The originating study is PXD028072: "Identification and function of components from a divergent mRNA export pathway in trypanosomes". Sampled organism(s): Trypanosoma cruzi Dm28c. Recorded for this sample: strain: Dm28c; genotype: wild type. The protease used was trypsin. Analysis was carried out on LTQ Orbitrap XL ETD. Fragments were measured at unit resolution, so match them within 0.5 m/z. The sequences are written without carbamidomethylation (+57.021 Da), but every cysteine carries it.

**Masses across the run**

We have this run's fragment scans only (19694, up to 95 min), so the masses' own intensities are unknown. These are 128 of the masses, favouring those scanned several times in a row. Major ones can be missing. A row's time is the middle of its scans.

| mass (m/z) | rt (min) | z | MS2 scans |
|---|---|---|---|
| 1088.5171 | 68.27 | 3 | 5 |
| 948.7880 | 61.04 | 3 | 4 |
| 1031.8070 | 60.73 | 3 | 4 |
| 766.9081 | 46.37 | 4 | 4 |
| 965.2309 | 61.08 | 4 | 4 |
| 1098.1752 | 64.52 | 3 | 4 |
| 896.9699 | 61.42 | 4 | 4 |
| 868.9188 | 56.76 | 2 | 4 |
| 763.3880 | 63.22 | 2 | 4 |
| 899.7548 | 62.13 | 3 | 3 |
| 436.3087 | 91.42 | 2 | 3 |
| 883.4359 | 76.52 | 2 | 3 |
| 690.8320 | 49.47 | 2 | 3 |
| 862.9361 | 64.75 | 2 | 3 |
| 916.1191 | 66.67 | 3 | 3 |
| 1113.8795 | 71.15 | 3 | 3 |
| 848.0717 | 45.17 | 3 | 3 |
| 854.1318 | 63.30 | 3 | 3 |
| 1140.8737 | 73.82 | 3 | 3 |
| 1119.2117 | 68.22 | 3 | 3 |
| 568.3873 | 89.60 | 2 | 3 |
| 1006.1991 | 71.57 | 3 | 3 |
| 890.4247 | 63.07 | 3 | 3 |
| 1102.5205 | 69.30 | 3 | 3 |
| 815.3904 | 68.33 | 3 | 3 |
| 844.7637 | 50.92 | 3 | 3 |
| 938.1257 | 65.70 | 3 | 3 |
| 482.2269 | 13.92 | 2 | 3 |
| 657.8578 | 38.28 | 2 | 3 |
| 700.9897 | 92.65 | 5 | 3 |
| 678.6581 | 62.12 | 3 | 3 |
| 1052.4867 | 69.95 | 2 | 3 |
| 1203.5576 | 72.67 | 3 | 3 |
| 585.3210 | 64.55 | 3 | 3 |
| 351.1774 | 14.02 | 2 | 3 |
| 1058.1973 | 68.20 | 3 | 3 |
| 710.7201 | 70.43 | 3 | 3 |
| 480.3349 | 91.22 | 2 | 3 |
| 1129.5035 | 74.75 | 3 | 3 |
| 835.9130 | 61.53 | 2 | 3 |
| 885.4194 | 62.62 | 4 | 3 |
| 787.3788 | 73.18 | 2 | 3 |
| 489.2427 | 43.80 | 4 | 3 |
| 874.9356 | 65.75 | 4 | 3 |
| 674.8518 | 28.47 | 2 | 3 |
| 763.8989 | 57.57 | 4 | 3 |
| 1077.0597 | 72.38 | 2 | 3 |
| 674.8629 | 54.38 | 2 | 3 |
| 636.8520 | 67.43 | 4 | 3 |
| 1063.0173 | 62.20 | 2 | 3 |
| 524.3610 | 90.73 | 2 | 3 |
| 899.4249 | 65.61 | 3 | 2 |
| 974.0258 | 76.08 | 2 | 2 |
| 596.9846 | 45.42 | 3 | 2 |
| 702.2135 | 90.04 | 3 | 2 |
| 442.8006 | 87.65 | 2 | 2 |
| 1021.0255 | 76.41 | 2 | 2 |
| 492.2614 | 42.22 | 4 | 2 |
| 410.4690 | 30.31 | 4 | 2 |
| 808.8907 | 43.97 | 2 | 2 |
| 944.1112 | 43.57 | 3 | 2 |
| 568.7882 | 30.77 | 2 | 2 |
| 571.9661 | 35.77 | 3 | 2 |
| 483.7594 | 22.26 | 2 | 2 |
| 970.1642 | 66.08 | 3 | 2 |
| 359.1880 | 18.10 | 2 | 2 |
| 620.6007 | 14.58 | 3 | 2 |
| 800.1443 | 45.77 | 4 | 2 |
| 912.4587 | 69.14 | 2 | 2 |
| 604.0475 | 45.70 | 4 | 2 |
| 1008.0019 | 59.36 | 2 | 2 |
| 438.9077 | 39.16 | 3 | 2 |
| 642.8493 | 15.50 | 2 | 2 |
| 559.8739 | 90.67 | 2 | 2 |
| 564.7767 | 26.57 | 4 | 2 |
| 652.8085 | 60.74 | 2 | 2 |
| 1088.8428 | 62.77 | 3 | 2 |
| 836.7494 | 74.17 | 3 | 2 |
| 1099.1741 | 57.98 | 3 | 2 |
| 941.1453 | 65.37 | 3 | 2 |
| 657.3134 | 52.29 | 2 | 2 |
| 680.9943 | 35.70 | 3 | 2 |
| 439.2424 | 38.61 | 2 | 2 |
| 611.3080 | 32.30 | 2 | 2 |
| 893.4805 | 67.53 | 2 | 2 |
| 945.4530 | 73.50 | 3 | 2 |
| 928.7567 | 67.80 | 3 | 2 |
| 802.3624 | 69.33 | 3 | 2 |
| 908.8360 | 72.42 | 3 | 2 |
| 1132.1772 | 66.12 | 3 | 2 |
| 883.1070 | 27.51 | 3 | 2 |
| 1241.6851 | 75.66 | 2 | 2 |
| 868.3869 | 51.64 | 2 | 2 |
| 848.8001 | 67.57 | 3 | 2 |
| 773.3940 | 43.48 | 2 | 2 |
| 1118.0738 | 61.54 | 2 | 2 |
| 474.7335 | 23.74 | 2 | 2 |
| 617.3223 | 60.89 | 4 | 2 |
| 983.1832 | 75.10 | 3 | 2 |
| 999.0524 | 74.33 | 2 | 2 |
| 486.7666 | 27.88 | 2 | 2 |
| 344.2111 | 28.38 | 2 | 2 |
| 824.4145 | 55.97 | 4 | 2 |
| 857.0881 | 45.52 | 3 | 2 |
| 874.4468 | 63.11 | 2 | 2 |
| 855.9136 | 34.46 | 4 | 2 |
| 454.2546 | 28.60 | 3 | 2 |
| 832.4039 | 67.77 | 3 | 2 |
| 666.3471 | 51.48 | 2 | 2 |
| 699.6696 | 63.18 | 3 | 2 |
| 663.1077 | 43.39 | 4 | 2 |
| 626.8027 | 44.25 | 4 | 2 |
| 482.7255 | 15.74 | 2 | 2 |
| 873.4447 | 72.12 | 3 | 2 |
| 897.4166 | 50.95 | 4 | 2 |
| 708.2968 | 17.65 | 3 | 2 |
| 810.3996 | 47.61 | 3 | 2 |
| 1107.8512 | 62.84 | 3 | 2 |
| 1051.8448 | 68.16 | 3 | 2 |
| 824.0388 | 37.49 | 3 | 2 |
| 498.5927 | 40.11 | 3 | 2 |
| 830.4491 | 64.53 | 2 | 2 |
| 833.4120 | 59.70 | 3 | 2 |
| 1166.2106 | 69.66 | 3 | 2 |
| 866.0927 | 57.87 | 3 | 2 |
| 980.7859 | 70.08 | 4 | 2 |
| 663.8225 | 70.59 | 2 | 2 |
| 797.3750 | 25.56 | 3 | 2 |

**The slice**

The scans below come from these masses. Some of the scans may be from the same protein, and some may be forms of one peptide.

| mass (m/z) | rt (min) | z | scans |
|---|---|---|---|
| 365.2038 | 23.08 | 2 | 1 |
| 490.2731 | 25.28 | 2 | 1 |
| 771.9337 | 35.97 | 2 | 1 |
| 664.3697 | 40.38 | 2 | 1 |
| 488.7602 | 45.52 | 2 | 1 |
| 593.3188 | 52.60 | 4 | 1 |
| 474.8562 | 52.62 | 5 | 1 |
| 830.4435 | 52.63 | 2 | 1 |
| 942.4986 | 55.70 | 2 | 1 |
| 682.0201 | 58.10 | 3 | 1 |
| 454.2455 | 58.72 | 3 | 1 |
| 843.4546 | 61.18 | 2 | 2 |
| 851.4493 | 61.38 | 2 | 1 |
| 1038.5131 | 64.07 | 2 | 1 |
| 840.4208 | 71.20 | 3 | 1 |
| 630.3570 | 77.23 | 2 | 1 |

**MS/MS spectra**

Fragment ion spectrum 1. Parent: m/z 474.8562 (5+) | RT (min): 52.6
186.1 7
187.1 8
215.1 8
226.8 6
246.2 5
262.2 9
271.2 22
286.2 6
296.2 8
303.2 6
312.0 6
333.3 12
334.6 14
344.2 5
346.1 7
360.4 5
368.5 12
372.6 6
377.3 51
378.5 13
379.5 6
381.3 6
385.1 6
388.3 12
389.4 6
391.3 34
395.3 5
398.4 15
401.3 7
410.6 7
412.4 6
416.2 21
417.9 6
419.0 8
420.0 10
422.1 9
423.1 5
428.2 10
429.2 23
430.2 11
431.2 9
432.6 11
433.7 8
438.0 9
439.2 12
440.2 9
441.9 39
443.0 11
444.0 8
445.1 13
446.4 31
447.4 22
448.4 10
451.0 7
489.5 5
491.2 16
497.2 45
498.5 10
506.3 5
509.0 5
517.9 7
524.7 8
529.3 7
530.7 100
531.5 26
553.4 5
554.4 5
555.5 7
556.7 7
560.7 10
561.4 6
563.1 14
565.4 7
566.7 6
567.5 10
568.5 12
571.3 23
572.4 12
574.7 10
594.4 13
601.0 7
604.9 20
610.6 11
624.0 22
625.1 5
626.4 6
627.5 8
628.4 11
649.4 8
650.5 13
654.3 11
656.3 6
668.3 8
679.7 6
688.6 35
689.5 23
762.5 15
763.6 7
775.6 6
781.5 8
Peptide candidates:
1. LGRDEPLTLEIVQHLDAHTGR	0.99
Fragment ions: 333.3 y3; 656.3 y6; 567.5 y10++; 624.0 y11++; 688.6 y12++; 497.2 y13+++; 530.7 y14+++; 571.3 b5; 668.3 b6; 781.5 b7; 391.3 b7++; 441.9 b8++; 498.5 b9++; 563.1 b10++

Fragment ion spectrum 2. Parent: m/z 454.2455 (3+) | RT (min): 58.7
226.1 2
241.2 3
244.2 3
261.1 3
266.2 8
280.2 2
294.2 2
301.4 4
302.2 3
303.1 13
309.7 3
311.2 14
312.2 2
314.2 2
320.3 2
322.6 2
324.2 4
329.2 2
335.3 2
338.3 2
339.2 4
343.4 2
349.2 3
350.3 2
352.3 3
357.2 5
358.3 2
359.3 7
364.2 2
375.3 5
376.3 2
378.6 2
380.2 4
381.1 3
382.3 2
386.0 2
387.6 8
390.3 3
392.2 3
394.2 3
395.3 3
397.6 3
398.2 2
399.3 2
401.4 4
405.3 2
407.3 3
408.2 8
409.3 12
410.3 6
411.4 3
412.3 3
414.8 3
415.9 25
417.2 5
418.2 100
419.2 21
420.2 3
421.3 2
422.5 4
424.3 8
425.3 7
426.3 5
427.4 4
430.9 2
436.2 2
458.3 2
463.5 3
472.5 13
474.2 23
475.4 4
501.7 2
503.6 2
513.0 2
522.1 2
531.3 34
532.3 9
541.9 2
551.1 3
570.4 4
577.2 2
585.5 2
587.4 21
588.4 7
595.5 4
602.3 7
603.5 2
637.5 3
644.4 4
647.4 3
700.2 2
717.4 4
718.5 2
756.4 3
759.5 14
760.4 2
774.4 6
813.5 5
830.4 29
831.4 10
Peptide candidates:
1. IFNVLGDAIDQR	0.99
Fragment ions: 303.1 y2; 418.2 y3; 531.3 y4; 602.3 y5; 717.4 y6; 774.4 y7; 387.6 y7++; 261.1 b2; 375.3 b3; 474.2 b4; 587.4 b5; 644.4 b6; 759.5 b7; 830.4 b8; 415.9 b8++; 472.5 b9++; 419.2 y3 M+1; 475.4 b4 M+1; 532.3 y4 M+1; 588.4 b5 M+1; 603.5 y5 M+1; 718.5 y6 M+1; 760.4 b7 M+1; 831.4 b8 M+1

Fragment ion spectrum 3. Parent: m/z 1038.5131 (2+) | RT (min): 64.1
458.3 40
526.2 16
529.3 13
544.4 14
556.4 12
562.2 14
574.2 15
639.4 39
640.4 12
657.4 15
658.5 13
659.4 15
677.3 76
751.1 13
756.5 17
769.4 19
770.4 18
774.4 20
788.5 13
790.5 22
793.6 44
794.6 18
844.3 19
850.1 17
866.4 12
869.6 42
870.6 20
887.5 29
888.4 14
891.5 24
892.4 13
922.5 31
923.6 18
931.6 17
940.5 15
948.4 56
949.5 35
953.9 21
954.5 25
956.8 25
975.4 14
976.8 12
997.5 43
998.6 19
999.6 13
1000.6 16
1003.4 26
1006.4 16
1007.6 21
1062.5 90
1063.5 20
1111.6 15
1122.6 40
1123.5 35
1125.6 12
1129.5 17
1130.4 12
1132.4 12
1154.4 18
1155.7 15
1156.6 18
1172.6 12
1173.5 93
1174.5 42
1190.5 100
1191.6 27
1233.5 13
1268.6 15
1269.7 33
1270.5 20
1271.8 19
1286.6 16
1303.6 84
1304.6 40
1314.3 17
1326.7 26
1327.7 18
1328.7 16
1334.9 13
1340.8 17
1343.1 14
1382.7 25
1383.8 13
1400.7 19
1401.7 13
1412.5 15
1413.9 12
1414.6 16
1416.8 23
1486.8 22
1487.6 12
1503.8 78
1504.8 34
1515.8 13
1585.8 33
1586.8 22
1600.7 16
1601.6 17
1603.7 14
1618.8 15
Peptide candidates:
1. VDYIGDSGFSLEYTAPLTK	0.90
Fragment ions: 458.3 y4; 529.3 y5; 922.5 y8; 1122.6 y10; 1269.7 y11; 1326.7 y12; 1413.9 y13; 1585.8 y15; 850.1 y16++; 931.6 y17++; 954.5 b9; 1618.8 b15; 1600.7 b15-H2O; 793.6 y7 or y15++; 923.6 y8 M+1; 1123.5 y10 M+1; 1270.5 y11 M+1; 1327.7 y12 M+1; 1586.8 y15 M+1; 1601.6 b15-H2O M+1

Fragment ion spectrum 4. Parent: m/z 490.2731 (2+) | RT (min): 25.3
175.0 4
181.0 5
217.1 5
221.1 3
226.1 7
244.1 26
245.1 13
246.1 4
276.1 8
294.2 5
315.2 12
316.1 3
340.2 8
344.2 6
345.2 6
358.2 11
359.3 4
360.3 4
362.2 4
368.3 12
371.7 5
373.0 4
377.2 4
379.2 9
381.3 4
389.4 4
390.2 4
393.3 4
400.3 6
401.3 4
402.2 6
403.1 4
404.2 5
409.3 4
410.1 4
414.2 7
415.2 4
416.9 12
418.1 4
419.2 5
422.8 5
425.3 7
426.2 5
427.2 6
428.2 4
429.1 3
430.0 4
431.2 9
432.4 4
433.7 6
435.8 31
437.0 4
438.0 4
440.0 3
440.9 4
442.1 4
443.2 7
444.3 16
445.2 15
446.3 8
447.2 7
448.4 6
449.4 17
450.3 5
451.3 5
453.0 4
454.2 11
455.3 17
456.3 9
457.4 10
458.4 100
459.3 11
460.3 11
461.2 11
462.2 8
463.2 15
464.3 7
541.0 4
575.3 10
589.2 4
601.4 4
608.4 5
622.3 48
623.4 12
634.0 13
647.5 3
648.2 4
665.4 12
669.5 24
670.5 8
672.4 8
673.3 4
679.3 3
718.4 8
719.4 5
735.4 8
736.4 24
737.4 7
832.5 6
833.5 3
Peptide candidates:
1. M(ox)PIHAVAPK	0.99
Fragment ions: 244.1 y2; 315.2 y3; 414.2 y4; 622.3 y6; 735.4 y7; 368.3 y7++; 832.5 y8; 416.9 y8++; 245.1 b2; 358.2 b3; 665.4 b6; 736.4 b7; 226.1 y2-H2O; 340.2 b3-H2O; 217.1 a2; 359.3 b3 M+1; 623.4 y6 M+1; 737.4 b7 M+1

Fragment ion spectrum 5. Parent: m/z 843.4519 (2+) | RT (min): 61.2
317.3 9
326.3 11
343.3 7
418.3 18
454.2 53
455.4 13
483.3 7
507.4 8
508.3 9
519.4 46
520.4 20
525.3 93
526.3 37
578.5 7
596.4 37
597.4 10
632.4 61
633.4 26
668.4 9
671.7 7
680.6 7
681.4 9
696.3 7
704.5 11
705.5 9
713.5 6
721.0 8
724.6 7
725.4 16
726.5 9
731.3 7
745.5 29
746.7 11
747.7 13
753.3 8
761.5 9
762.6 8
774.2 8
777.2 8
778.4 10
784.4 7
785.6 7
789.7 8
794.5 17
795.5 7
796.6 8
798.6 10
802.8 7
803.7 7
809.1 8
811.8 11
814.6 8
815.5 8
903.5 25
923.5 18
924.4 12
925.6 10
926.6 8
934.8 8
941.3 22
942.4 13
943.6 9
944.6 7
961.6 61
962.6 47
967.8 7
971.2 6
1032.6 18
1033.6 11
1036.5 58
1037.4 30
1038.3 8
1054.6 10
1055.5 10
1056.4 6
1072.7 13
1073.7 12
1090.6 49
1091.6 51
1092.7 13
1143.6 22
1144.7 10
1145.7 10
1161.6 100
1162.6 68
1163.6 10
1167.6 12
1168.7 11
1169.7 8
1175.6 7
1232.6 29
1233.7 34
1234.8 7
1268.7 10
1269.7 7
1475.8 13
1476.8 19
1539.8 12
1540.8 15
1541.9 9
Peptide candidates:
1. (+26)-LADQAAEDTILTTGIK	0.85
Fragment ions: 317.3 y3; 418.3 y4; 519.4 y5; 632.4 y6; 745.5 y7; 961.6 y9; 1090.6 y10; 1161.6 y11; 1232.6 y12; 1475.8 y14; 774.2 y15++; 326.3 b3; 454.2 b4; 525.3 b5; 596.4 b6; 725.4 b7; 941.3 b9; 1054.6 b10; 1167.6 b11; 1268.7 b12; 1539.8 b15; 508.3 b5-NH3; 923.5 b9-H2O; 1036.5 b10-H2O; 455.4 b4 M+1; 520.4 y5 M+1; 526.3 b5 M+1; 597.4 b6 M+1; 633.4 y6 M+1; 726.5 b7 M+1; 746.7 y7 M+1; 942.4 b9 M+1; 962.6 y9 M+1; 1037.4 b10-H2O M+1; 1162.6 y11 M+1; 1168.7 b11 M+1; 1269.7 b12 M+1; 1540.8 b15 M+1

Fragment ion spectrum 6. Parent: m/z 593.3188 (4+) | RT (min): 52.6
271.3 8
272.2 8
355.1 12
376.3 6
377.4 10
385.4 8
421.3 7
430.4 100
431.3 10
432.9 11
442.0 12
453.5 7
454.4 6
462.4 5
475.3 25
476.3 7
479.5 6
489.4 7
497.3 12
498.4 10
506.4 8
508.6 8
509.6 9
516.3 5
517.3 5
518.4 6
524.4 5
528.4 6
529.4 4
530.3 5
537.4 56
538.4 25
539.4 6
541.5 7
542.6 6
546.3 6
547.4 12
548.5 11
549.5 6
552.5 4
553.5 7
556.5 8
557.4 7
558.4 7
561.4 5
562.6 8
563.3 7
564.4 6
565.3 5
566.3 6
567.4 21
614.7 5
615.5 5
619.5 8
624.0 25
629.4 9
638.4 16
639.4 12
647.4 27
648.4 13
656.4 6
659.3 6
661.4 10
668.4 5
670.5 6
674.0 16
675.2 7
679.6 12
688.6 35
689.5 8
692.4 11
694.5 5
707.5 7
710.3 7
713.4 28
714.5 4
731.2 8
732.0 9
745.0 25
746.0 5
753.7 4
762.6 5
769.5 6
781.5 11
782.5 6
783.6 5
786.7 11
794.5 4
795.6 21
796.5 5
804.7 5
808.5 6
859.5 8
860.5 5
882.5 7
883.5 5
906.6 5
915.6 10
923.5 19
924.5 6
Same neutral mass as scan 1, at another charge and at about the same time. The peaks in common include that scan's b6, b7, b8++, y6, y10++, y11++, y12++ and y13+++.
Peptide candidates:
1. LGRDEPLTLEIVQHLDAHTGR	0.99
Fragment ions: 656.4 y6; 769.5 y7; 385.4 y7++; 567.4 y10++; 624.0 y11++; 688.6 y12++; 745.0 y13++; 497.3 y13+++; 795.6 y14++; 668.4 b6; 781.5 b7; 882.5 b8; 442.0 b8++; 915.6 b16++; 782.5 b7 M+1; 883.5 b8 M+1

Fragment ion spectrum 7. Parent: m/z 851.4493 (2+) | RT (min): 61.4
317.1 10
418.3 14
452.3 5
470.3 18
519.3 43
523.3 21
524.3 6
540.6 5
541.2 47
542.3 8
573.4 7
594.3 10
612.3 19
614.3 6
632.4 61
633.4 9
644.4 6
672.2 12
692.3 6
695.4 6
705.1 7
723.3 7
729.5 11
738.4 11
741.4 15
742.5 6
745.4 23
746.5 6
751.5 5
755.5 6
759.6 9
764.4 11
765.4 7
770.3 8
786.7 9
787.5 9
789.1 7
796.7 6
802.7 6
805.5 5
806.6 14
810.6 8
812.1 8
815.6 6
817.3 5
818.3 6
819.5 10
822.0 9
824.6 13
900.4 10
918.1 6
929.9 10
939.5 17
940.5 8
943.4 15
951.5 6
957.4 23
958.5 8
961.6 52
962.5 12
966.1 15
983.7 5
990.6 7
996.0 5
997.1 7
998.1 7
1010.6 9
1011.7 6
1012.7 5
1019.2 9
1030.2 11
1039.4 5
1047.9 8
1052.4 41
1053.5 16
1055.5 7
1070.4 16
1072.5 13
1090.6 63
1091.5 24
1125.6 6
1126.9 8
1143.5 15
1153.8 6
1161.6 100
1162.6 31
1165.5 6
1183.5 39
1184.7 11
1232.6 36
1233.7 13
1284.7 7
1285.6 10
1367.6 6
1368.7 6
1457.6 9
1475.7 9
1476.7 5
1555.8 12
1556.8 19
Against scan 5, this peptide measures about 15.99 Da heavier. Shared peaks include scan 5's y5, y6, y7, y9, y10, y11, y12 and y14. Shifted by that mass: scan 5's b4 to 470.3, b5 to 541.2, b6 to 612.3, b7 to 741.4, b9 to 957.4.
Peptide candidates:
1. (ac)-LADQAAEDTILTTGIK	0.70
Fragment ions: 317.1 y3; 418.3 y4; 519.3 y5; 632.4 y6; 745.4 y7; 961.6 y9; 1090.6 y10; 1161.6 y11; 1232.6 y12; 1475.7 y14; 738.4 y14++; 470.3 b4; 541.2 b5; 612.3 b6; 741.4 b7; 957.4 b9; 1070.4 b10; 1183.5 b11; 1284.7 b12; 1555.8 b15; 614.3 y6-H2O; 1072.5 y10-H2O; 729.5 y14-H2O++; 452.3 b4-H2O; 523.3 b5-H2O; 594.3 b6-H2O; 723.3 b7-H2O; 1052.4 b10-H2O; 1165.5 b11-H2O; 1367.6 b13-H2O; 1368.7 b13-NH3; 542.3 b5 M+1; 633.4 y6 M+1; 742.5 b7 M+1; 746.5 y7 M+1; 958.5 b9 M+1; 962.5 y9 M+1; 1091.5 y10 M+1; 1162.6 y11 M+1; 1184.7 b11 M+1; 1233.7 y12 M+1; 1476.7 y14 M+1

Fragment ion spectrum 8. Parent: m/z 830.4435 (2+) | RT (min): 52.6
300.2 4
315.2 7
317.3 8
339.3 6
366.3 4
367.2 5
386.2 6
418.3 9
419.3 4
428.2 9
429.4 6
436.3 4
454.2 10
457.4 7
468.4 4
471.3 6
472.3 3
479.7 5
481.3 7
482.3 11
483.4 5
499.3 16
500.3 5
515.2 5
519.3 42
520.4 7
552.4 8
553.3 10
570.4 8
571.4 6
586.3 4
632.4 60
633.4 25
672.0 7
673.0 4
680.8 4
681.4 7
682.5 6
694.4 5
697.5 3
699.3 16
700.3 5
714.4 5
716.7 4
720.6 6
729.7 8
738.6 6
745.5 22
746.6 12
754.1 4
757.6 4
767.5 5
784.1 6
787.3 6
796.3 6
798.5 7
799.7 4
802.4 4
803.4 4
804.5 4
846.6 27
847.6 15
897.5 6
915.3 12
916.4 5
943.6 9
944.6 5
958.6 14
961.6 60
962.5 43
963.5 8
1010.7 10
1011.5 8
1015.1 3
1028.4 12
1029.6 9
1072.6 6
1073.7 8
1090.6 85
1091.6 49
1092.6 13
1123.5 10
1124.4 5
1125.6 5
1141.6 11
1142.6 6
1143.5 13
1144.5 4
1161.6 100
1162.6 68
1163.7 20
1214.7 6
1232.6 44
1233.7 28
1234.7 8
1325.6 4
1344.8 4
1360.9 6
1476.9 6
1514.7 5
Relative to scan 5, this peptide measures about 26.02 Da lighter. The peaks in common include scan 5's y4, y5, y6, y7, y9, y10, y11 and y12. Moved by the same mass: that scan's b4 to 428.2, b5 to 499.3, b6 to 570.4, b7 to 699.3, b9 to 915.3.
Peptide candidates:
1. LADQAAEDTILTTGIK	0.99
Fragment ions: 317.3 y3; 418.3 y4; 519.3 y5; 632.4 y6; 745.5 y7; 846.6 y8; 961.6 y9; 1090.6 y10; 1161.6 y11; 1232.6 y12; 1360.9 y13; 680.8 y13++; 428.2 b4; 499.3 b5; 570.4 b6; 699.3 b7; 915.3 b9; 1028.4 b10; 1141.6 b11; 943.6 y9-H2O; 1072.6 y10-H2O; 1143.5 y11-H2O; 482.3 b5-NH3; 552.4 b6-H2O; 553.3 b6-NH3; 796.3 b8-H2O; 897.5 b9-H2O; 1123.5 b11-H2O; 1325.6 b13-H2O; 471.3 a5; 500.3 b5 M+1; 520.4 y5 M+1; 633.4 y6 M+1; 700.3 b7 M+1; 746.6 y7 M+1; 847.6 y8 M+1; 916.4 b9 M+1; 962.5 y9 M+1; 1029.6 b10 M+1; 1091.6 y10 M+1; 1142.6 b11 M+1; 1162.6 y11 M+1; 1233.7 y12 M+1

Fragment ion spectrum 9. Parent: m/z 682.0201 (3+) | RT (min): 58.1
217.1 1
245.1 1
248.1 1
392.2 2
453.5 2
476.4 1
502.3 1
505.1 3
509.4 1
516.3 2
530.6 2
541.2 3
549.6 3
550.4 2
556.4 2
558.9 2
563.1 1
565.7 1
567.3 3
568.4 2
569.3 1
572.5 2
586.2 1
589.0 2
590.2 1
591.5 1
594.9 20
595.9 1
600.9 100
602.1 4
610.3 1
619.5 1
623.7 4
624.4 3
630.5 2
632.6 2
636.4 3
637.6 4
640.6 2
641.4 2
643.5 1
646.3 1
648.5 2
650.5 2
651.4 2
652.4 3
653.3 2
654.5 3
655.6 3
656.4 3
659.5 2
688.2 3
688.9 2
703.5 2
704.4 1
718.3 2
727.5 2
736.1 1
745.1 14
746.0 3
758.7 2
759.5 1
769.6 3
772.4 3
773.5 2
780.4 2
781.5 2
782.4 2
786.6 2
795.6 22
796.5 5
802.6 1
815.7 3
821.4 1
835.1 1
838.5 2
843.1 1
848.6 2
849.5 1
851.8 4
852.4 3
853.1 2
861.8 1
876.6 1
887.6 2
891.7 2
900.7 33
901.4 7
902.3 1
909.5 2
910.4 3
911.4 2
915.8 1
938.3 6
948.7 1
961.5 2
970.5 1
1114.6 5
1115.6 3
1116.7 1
Compared with scan 6, this peptide measures about 326.21 Da lighter. The peaks in common include scan 6's y10++, y13++ and y14++.
Peptide candidates:
1. DEPLTLEIVQHLDAHTGR	0.99
Fragment ions: 541.2 y5; 567.3 y10++; 745.1 y13++; 795.6 y14++; 900.7 y16++; 600.9 y16+++; 594.9 y16-H2O+++

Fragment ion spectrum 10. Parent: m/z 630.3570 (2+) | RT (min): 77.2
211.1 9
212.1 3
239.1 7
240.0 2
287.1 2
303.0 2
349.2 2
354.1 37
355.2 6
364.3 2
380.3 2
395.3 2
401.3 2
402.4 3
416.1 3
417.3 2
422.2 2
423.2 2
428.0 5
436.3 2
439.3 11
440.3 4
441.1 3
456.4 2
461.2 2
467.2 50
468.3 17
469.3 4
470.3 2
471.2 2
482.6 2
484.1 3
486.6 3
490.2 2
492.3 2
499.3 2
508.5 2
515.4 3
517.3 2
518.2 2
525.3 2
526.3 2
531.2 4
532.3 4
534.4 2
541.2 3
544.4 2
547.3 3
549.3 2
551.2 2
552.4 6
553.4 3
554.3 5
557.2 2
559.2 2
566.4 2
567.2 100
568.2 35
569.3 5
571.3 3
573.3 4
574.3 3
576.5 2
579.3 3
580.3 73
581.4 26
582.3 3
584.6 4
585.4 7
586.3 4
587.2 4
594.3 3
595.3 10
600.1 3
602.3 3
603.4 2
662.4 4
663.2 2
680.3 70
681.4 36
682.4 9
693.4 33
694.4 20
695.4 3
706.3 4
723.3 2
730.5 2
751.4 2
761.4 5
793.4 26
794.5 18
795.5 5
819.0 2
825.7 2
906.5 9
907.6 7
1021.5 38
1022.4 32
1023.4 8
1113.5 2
Peptide candidates:
1. (+26)-VIDLILPYCK	0.90
Fragment ions: 567.2 y4; 680.3 y5; 793.4 y6; 906.5 y7; 1021.5 y8; 239.1 b2; 354.1 b3; 467.2 b4; 580.3 b5; 693.4 b6; 1113.5 b9; 211.1 a2; 439.3 a4; 355.2 b3 M+1; 468.3 b4 M+1; 568.2 y4 M+1; 581.4 b5 M+1; 681.4 y5 M+1; 694.4 b6 M+1; 907.6 y7 M+1

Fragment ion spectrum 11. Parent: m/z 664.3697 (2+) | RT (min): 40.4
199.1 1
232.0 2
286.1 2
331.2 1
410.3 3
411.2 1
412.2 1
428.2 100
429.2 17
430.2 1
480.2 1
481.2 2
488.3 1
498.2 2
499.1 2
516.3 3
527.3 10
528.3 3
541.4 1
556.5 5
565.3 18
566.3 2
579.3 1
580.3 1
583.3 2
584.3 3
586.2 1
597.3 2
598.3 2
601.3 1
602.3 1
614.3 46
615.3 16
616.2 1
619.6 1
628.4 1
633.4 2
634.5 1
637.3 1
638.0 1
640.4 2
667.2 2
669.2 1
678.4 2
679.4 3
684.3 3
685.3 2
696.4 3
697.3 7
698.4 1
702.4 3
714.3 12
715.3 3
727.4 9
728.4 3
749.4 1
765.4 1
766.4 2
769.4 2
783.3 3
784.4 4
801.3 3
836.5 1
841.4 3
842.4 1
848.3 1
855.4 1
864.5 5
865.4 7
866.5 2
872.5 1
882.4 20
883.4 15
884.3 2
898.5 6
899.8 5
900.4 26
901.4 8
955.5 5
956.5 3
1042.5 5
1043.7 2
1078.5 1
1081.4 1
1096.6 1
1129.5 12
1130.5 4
Peptide candidates:
1. VVSSGGNISVPVGR	0.99
Fragment ions: 428.2 y4; 527.3 y5; 614.3 y6; 727.4 y7; 841.4 y8; 898.5 y9; 955.5 y10; 1042.5 y11; 1129.5 y12; 565.3 y12++; 714.3 b8; 801.3 b9; 900.4 b10; 410.3 y4-H2O; 597.3 y6-NH3; 584.3 b7-NH3; 696.4 b8-H2O; 697.3 b8-NH3; 783.3 b9-H2O; 784.4 b9-NH3; 882.4 b10-H2O; 429.2 y4 M+1; 528.3 y5 M+1; 615.3 y6 M+1; 698.4 b8-NH3 M+1; 715.3 b8 M+1; 728.4 y7 M+1; 842.4 y8 M+1; 901.4 b10 M+1; 956.5 y10 M+1; 1043.7 y11 M+1; 1130.5 y12 M+1

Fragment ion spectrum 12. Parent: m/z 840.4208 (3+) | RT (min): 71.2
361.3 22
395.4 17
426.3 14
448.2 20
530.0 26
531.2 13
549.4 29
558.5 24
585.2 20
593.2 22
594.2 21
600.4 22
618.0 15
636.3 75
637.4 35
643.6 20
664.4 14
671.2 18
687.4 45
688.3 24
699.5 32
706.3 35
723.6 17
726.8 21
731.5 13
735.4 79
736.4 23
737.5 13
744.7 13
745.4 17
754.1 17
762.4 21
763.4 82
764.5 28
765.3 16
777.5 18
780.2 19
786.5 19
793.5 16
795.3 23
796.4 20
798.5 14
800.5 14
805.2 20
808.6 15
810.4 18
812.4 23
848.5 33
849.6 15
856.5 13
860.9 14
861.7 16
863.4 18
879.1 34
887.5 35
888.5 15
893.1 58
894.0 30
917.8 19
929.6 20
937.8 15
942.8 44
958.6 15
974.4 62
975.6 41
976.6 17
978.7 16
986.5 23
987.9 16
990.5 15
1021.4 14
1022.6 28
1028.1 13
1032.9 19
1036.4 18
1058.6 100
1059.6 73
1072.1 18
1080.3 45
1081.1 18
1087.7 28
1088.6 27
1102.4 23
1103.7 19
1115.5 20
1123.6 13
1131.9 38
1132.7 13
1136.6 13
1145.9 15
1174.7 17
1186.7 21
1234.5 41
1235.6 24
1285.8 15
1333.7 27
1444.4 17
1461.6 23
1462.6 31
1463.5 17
Peptide candidates:
1. GCVTDMVEENVVQPLLVSTSSVR	0.99
Fragment ions: 361.3 y3; 448.2 y4; 549.4 y5; 636.3 y6; 735.4 y7; 848.5 y8; 1058.6 y10; 530.0 y10++; 1186.7 y11; 1285.8 y12; 643.6 y12++; 879.1 y16++; 1102.4 y20++; 763.4 b7; 1021.4 b9; 1234.5 b11; 618.0 b11++; 1333.7 b12; 1461.6 b13; 731.5 b13++; 780.2 b14++; 893.1 b16++; 942.8 b17++; 1080.3 b20++; 1123.6 b21++; 745.4 b7-H2O; 637.4 y6 M+1; 736.4 y7 M+1; 764.5 b7 M+1; 849.6 y8 M+1; 1059.6 y10 M+1; 1235.6 b11 M+1

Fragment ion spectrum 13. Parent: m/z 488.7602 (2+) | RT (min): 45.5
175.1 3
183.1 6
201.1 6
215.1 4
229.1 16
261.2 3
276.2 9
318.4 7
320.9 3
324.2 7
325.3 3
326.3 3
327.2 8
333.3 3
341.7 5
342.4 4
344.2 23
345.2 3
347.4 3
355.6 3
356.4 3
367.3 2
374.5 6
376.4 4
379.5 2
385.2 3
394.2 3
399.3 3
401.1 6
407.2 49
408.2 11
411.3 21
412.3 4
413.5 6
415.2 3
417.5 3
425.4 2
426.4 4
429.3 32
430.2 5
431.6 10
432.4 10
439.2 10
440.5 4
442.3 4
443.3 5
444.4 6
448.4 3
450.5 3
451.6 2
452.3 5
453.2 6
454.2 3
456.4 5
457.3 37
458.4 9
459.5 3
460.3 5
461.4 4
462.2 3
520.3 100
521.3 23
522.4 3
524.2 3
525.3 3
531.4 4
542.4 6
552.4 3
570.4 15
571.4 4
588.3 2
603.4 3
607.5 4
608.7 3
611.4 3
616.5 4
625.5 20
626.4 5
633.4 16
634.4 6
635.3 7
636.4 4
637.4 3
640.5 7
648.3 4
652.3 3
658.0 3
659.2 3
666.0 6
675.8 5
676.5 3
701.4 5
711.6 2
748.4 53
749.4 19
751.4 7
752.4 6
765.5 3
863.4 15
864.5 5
Peptide candidates:
1. IDDIIMTR	0.99
Fragment ions: 175.1 y1; 276.2 y2; 407.2 y3; 520.3 y4; 633.4 y5; 748.4 y6; 863.4 y7; 229.1 b2; 344.2 b3; 457.3 b4; 570.4 b5; 701.4 b6; 439.2 b4-H2O; 429.3 a4; 408.2 y3 M+1; 458.4 b4 M+1; 521.3 y4 M+1; 571.4 b5 M+1; 634.4 y5 M+1; 749.4 y6 M+1; 864.5 y7 M+1

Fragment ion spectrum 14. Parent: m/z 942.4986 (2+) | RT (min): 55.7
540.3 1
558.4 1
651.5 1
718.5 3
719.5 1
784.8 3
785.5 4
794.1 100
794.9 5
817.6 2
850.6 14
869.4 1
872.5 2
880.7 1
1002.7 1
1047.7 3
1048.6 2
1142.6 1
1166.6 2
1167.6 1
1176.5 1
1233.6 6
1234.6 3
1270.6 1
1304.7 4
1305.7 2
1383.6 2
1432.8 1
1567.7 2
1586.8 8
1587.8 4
Peptide candidates:
1. AIIPGGAAGETEVCLQLGK	0.99
Fragment ions: 558.4 y5; 718.5 y6; 817.6 y7; 1047.7 y9; 1233.6 y11; 1304.7 y12; 1586.8 y16; 794.1 y16++; 850.6 y17++; 1166.6 b13; 719.5 y6 M+1; 1048.6 y9 M+1; 1167.6 b13 M+1; 1234.6 y11 M+1; 1305.7 y12 M+1; 1587.8 y16 M+1

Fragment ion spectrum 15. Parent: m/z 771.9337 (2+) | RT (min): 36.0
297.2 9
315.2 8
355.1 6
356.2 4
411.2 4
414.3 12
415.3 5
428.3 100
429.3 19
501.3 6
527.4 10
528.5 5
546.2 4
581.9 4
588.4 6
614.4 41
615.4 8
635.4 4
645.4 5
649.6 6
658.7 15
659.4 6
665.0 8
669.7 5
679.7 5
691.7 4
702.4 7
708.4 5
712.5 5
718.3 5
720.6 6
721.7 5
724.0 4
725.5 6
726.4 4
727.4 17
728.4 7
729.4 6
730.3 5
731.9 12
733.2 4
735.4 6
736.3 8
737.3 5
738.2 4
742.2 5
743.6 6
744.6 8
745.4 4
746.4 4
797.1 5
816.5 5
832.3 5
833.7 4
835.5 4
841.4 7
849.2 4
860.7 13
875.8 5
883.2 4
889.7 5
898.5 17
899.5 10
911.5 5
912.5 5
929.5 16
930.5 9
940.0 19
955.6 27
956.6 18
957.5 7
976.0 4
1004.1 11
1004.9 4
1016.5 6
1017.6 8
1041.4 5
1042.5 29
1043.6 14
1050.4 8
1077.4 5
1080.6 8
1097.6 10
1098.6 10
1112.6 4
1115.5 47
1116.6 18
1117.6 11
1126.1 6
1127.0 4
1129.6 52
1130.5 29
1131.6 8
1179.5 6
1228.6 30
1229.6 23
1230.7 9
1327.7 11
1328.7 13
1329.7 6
Against scan 11, the neutral mass is about 215.13 Da heavier. The peaks in common include that scan's y5, y6, y7, y8, y9, y10, y11 and y12. Moved by the same mass: scan 11's b8 to 929.5 (b10 here), b9 to 1016.5 (b11 here), b10 to 1115.5 (b12 here).
Peptide candidates:
1. SKVVSSGGNISVPVGR	0.99
Fragment ions: 428.3 y4; 527.4 y5; 614.4 y6; 727.4 y7; 841.4 y8; 898.5 y9; 955.6 y10; 1042.5 y11; 1129.6 y12; 1228.6 y13; 1327.7 y14; 315.2 b3; 414.3 b4; 501.3 b5; 588.4 b6; 645.4 b7; 702.4 b8; 816.5 b9; 929.5 b10; 1016.5 b11; 1115.5 b12; 411.2 y4-NH3; 1112.6 y12-NH3; 297.2 b3-H2O; 911.5 b10-H2O; 1097.6 b12-H2O; 1098.6 b12-NH3; 415.3 b4 M+1; 429.3 y4 M+1; 615.4 y6 M+1; 899.5 y9 M+1; 930.5 b10 M+1; 956.6 y10 M+1; 1043.6 y11 M+1; 1116.6 b12 M+1; 1130.5 y12 M+1; 1229.6 y13 M+1

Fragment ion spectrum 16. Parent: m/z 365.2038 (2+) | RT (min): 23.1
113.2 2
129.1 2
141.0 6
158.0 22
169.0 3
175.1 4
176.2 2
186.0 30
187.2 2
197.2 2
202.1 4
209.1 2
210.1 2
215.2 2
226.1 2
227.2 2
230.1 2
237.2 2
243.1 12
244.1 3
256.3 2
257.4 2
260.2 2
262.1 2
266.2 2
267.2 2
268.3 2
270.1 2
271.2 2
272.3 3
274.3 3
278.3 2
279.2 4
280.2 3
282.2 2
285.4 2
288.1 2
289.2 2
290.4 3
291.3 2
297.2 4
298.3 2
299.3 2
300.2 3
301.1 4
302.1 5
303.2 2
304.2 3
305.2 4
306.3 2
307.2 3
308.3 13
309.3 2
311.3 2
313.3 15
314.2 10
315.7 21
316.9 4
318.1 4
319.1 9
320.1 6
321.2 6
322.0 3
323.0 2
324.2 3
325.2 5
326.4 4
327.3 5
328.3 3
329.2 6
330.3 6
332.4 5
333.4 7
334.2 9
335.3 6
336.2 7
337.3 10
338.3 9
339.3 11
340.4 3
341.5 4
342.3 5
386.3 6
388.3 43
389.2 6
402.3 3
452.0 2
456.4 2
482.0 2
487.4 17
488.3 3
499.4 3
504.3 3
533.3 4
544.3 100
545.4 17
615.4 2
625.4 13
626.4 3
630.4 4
Peptide candidates:
1. NAGVNVR	0.99
Fragment ions: 175.1 y1; 274.3 y2; 388.3 y3; 487.4 y4; 544.3 y5; 615.4 y6; 308.3 y6++; 186.0 b2; 243.1 b3; 226.1 b3-NH3; 324.2 b4-H2O; 325.2 b4-NH3; 158.0 a2 or y1-NH3; 389.2 y3 M+1; 488.3 y4 M+1; 545.4 y5 M+1

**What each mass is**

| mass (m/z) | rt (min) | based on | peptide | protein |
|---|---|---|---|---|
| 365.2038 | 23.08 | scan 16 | NAGVNVR | T-complex protein 1 subunit delta (V5AR01) |
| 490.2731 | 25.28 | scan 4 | M(ox)PIHAVAPK | ATP synthase subunit beta (V5B8F9) |
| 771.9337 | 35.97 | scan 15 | SKVVSSGGNISVPVGR | ATP synthase subunit beta (V5B8F9) |
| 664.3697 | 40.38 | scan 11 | VVSSGGNISVPVGR | ATP synthase subunit beta (V5B8F9) |
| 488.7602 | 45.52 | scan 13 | IDDIIMTR | T-complex protein 1 subunit delta (V5AR01) |
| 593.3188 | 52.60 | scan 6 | LGRDEPLTLEIVQHLDAHTGR | ATP synthase subunit beta (V5B8F9) |
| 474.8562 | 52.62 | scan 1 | LGRDEPLTLEIVQHLDAHTGR | ATP synthase subunit beta (V5B8F9) |
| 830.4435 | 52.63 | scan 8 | LADQAAEDTILTTGIK | ATP synthase subunit beta (V5B8F9) |
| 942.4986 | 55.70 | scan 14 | AIIPGGAAGETEVCLQLGK | T-complex protein 1 subunit delta (V5AR01) |
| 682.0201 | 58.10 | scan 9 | DEPLTLEIVQHLDAHTGR | ATP synthase subunit beta (V5B8F9) |
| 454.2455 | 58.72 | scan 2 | IFNVLGDAIDQR | ATP synthase subunit beta (V5B8F9) |
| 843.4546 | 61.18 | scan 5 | (+26)-LADQAAEDTILTTGIK | ATP synthase subunit beta (V5B8F9) |
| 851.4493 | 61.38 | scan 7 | (ac)-LADQAAEDTILTTGIK (uncertain) | ATP synthase subunit beta (V5B8F9), if the peptide is right |
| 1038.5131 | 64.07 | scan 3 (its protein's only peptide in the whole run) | VDYIGDSGFSLEYTAPLTK | VWFA domain-containing protein (V5AXR7) (rests on one peptide) |
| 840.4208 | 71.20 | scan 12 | GCVTDMVEENVVQPLLVSTSSVR | T-complex protein 1 subunit delta (V5AR01) |
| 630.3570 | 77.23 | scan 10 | (+26)-VIDLILPYCK | ATP synthase subunit beta (V5B8F9) |

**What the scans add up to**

- Scans 1, 2, 4, 5, 6, 8, 9, 10, 11 and 15: 8 peptides of ATP synthase subunit beta (TCDM_08090, V5B8F9). These scans cover residues 63-83, 97-112, 118-129 and 138-172 of its 518 residues. Scan 7 may belong here too.
- Scans 12, 13, 14 and 16: 4 peptides of T-complex protein 1 subunit delta (TCDM_09015, V5AR01). These scans cover residues 416-434, 487-493, 495-517 and 529-536 of its 537 residues.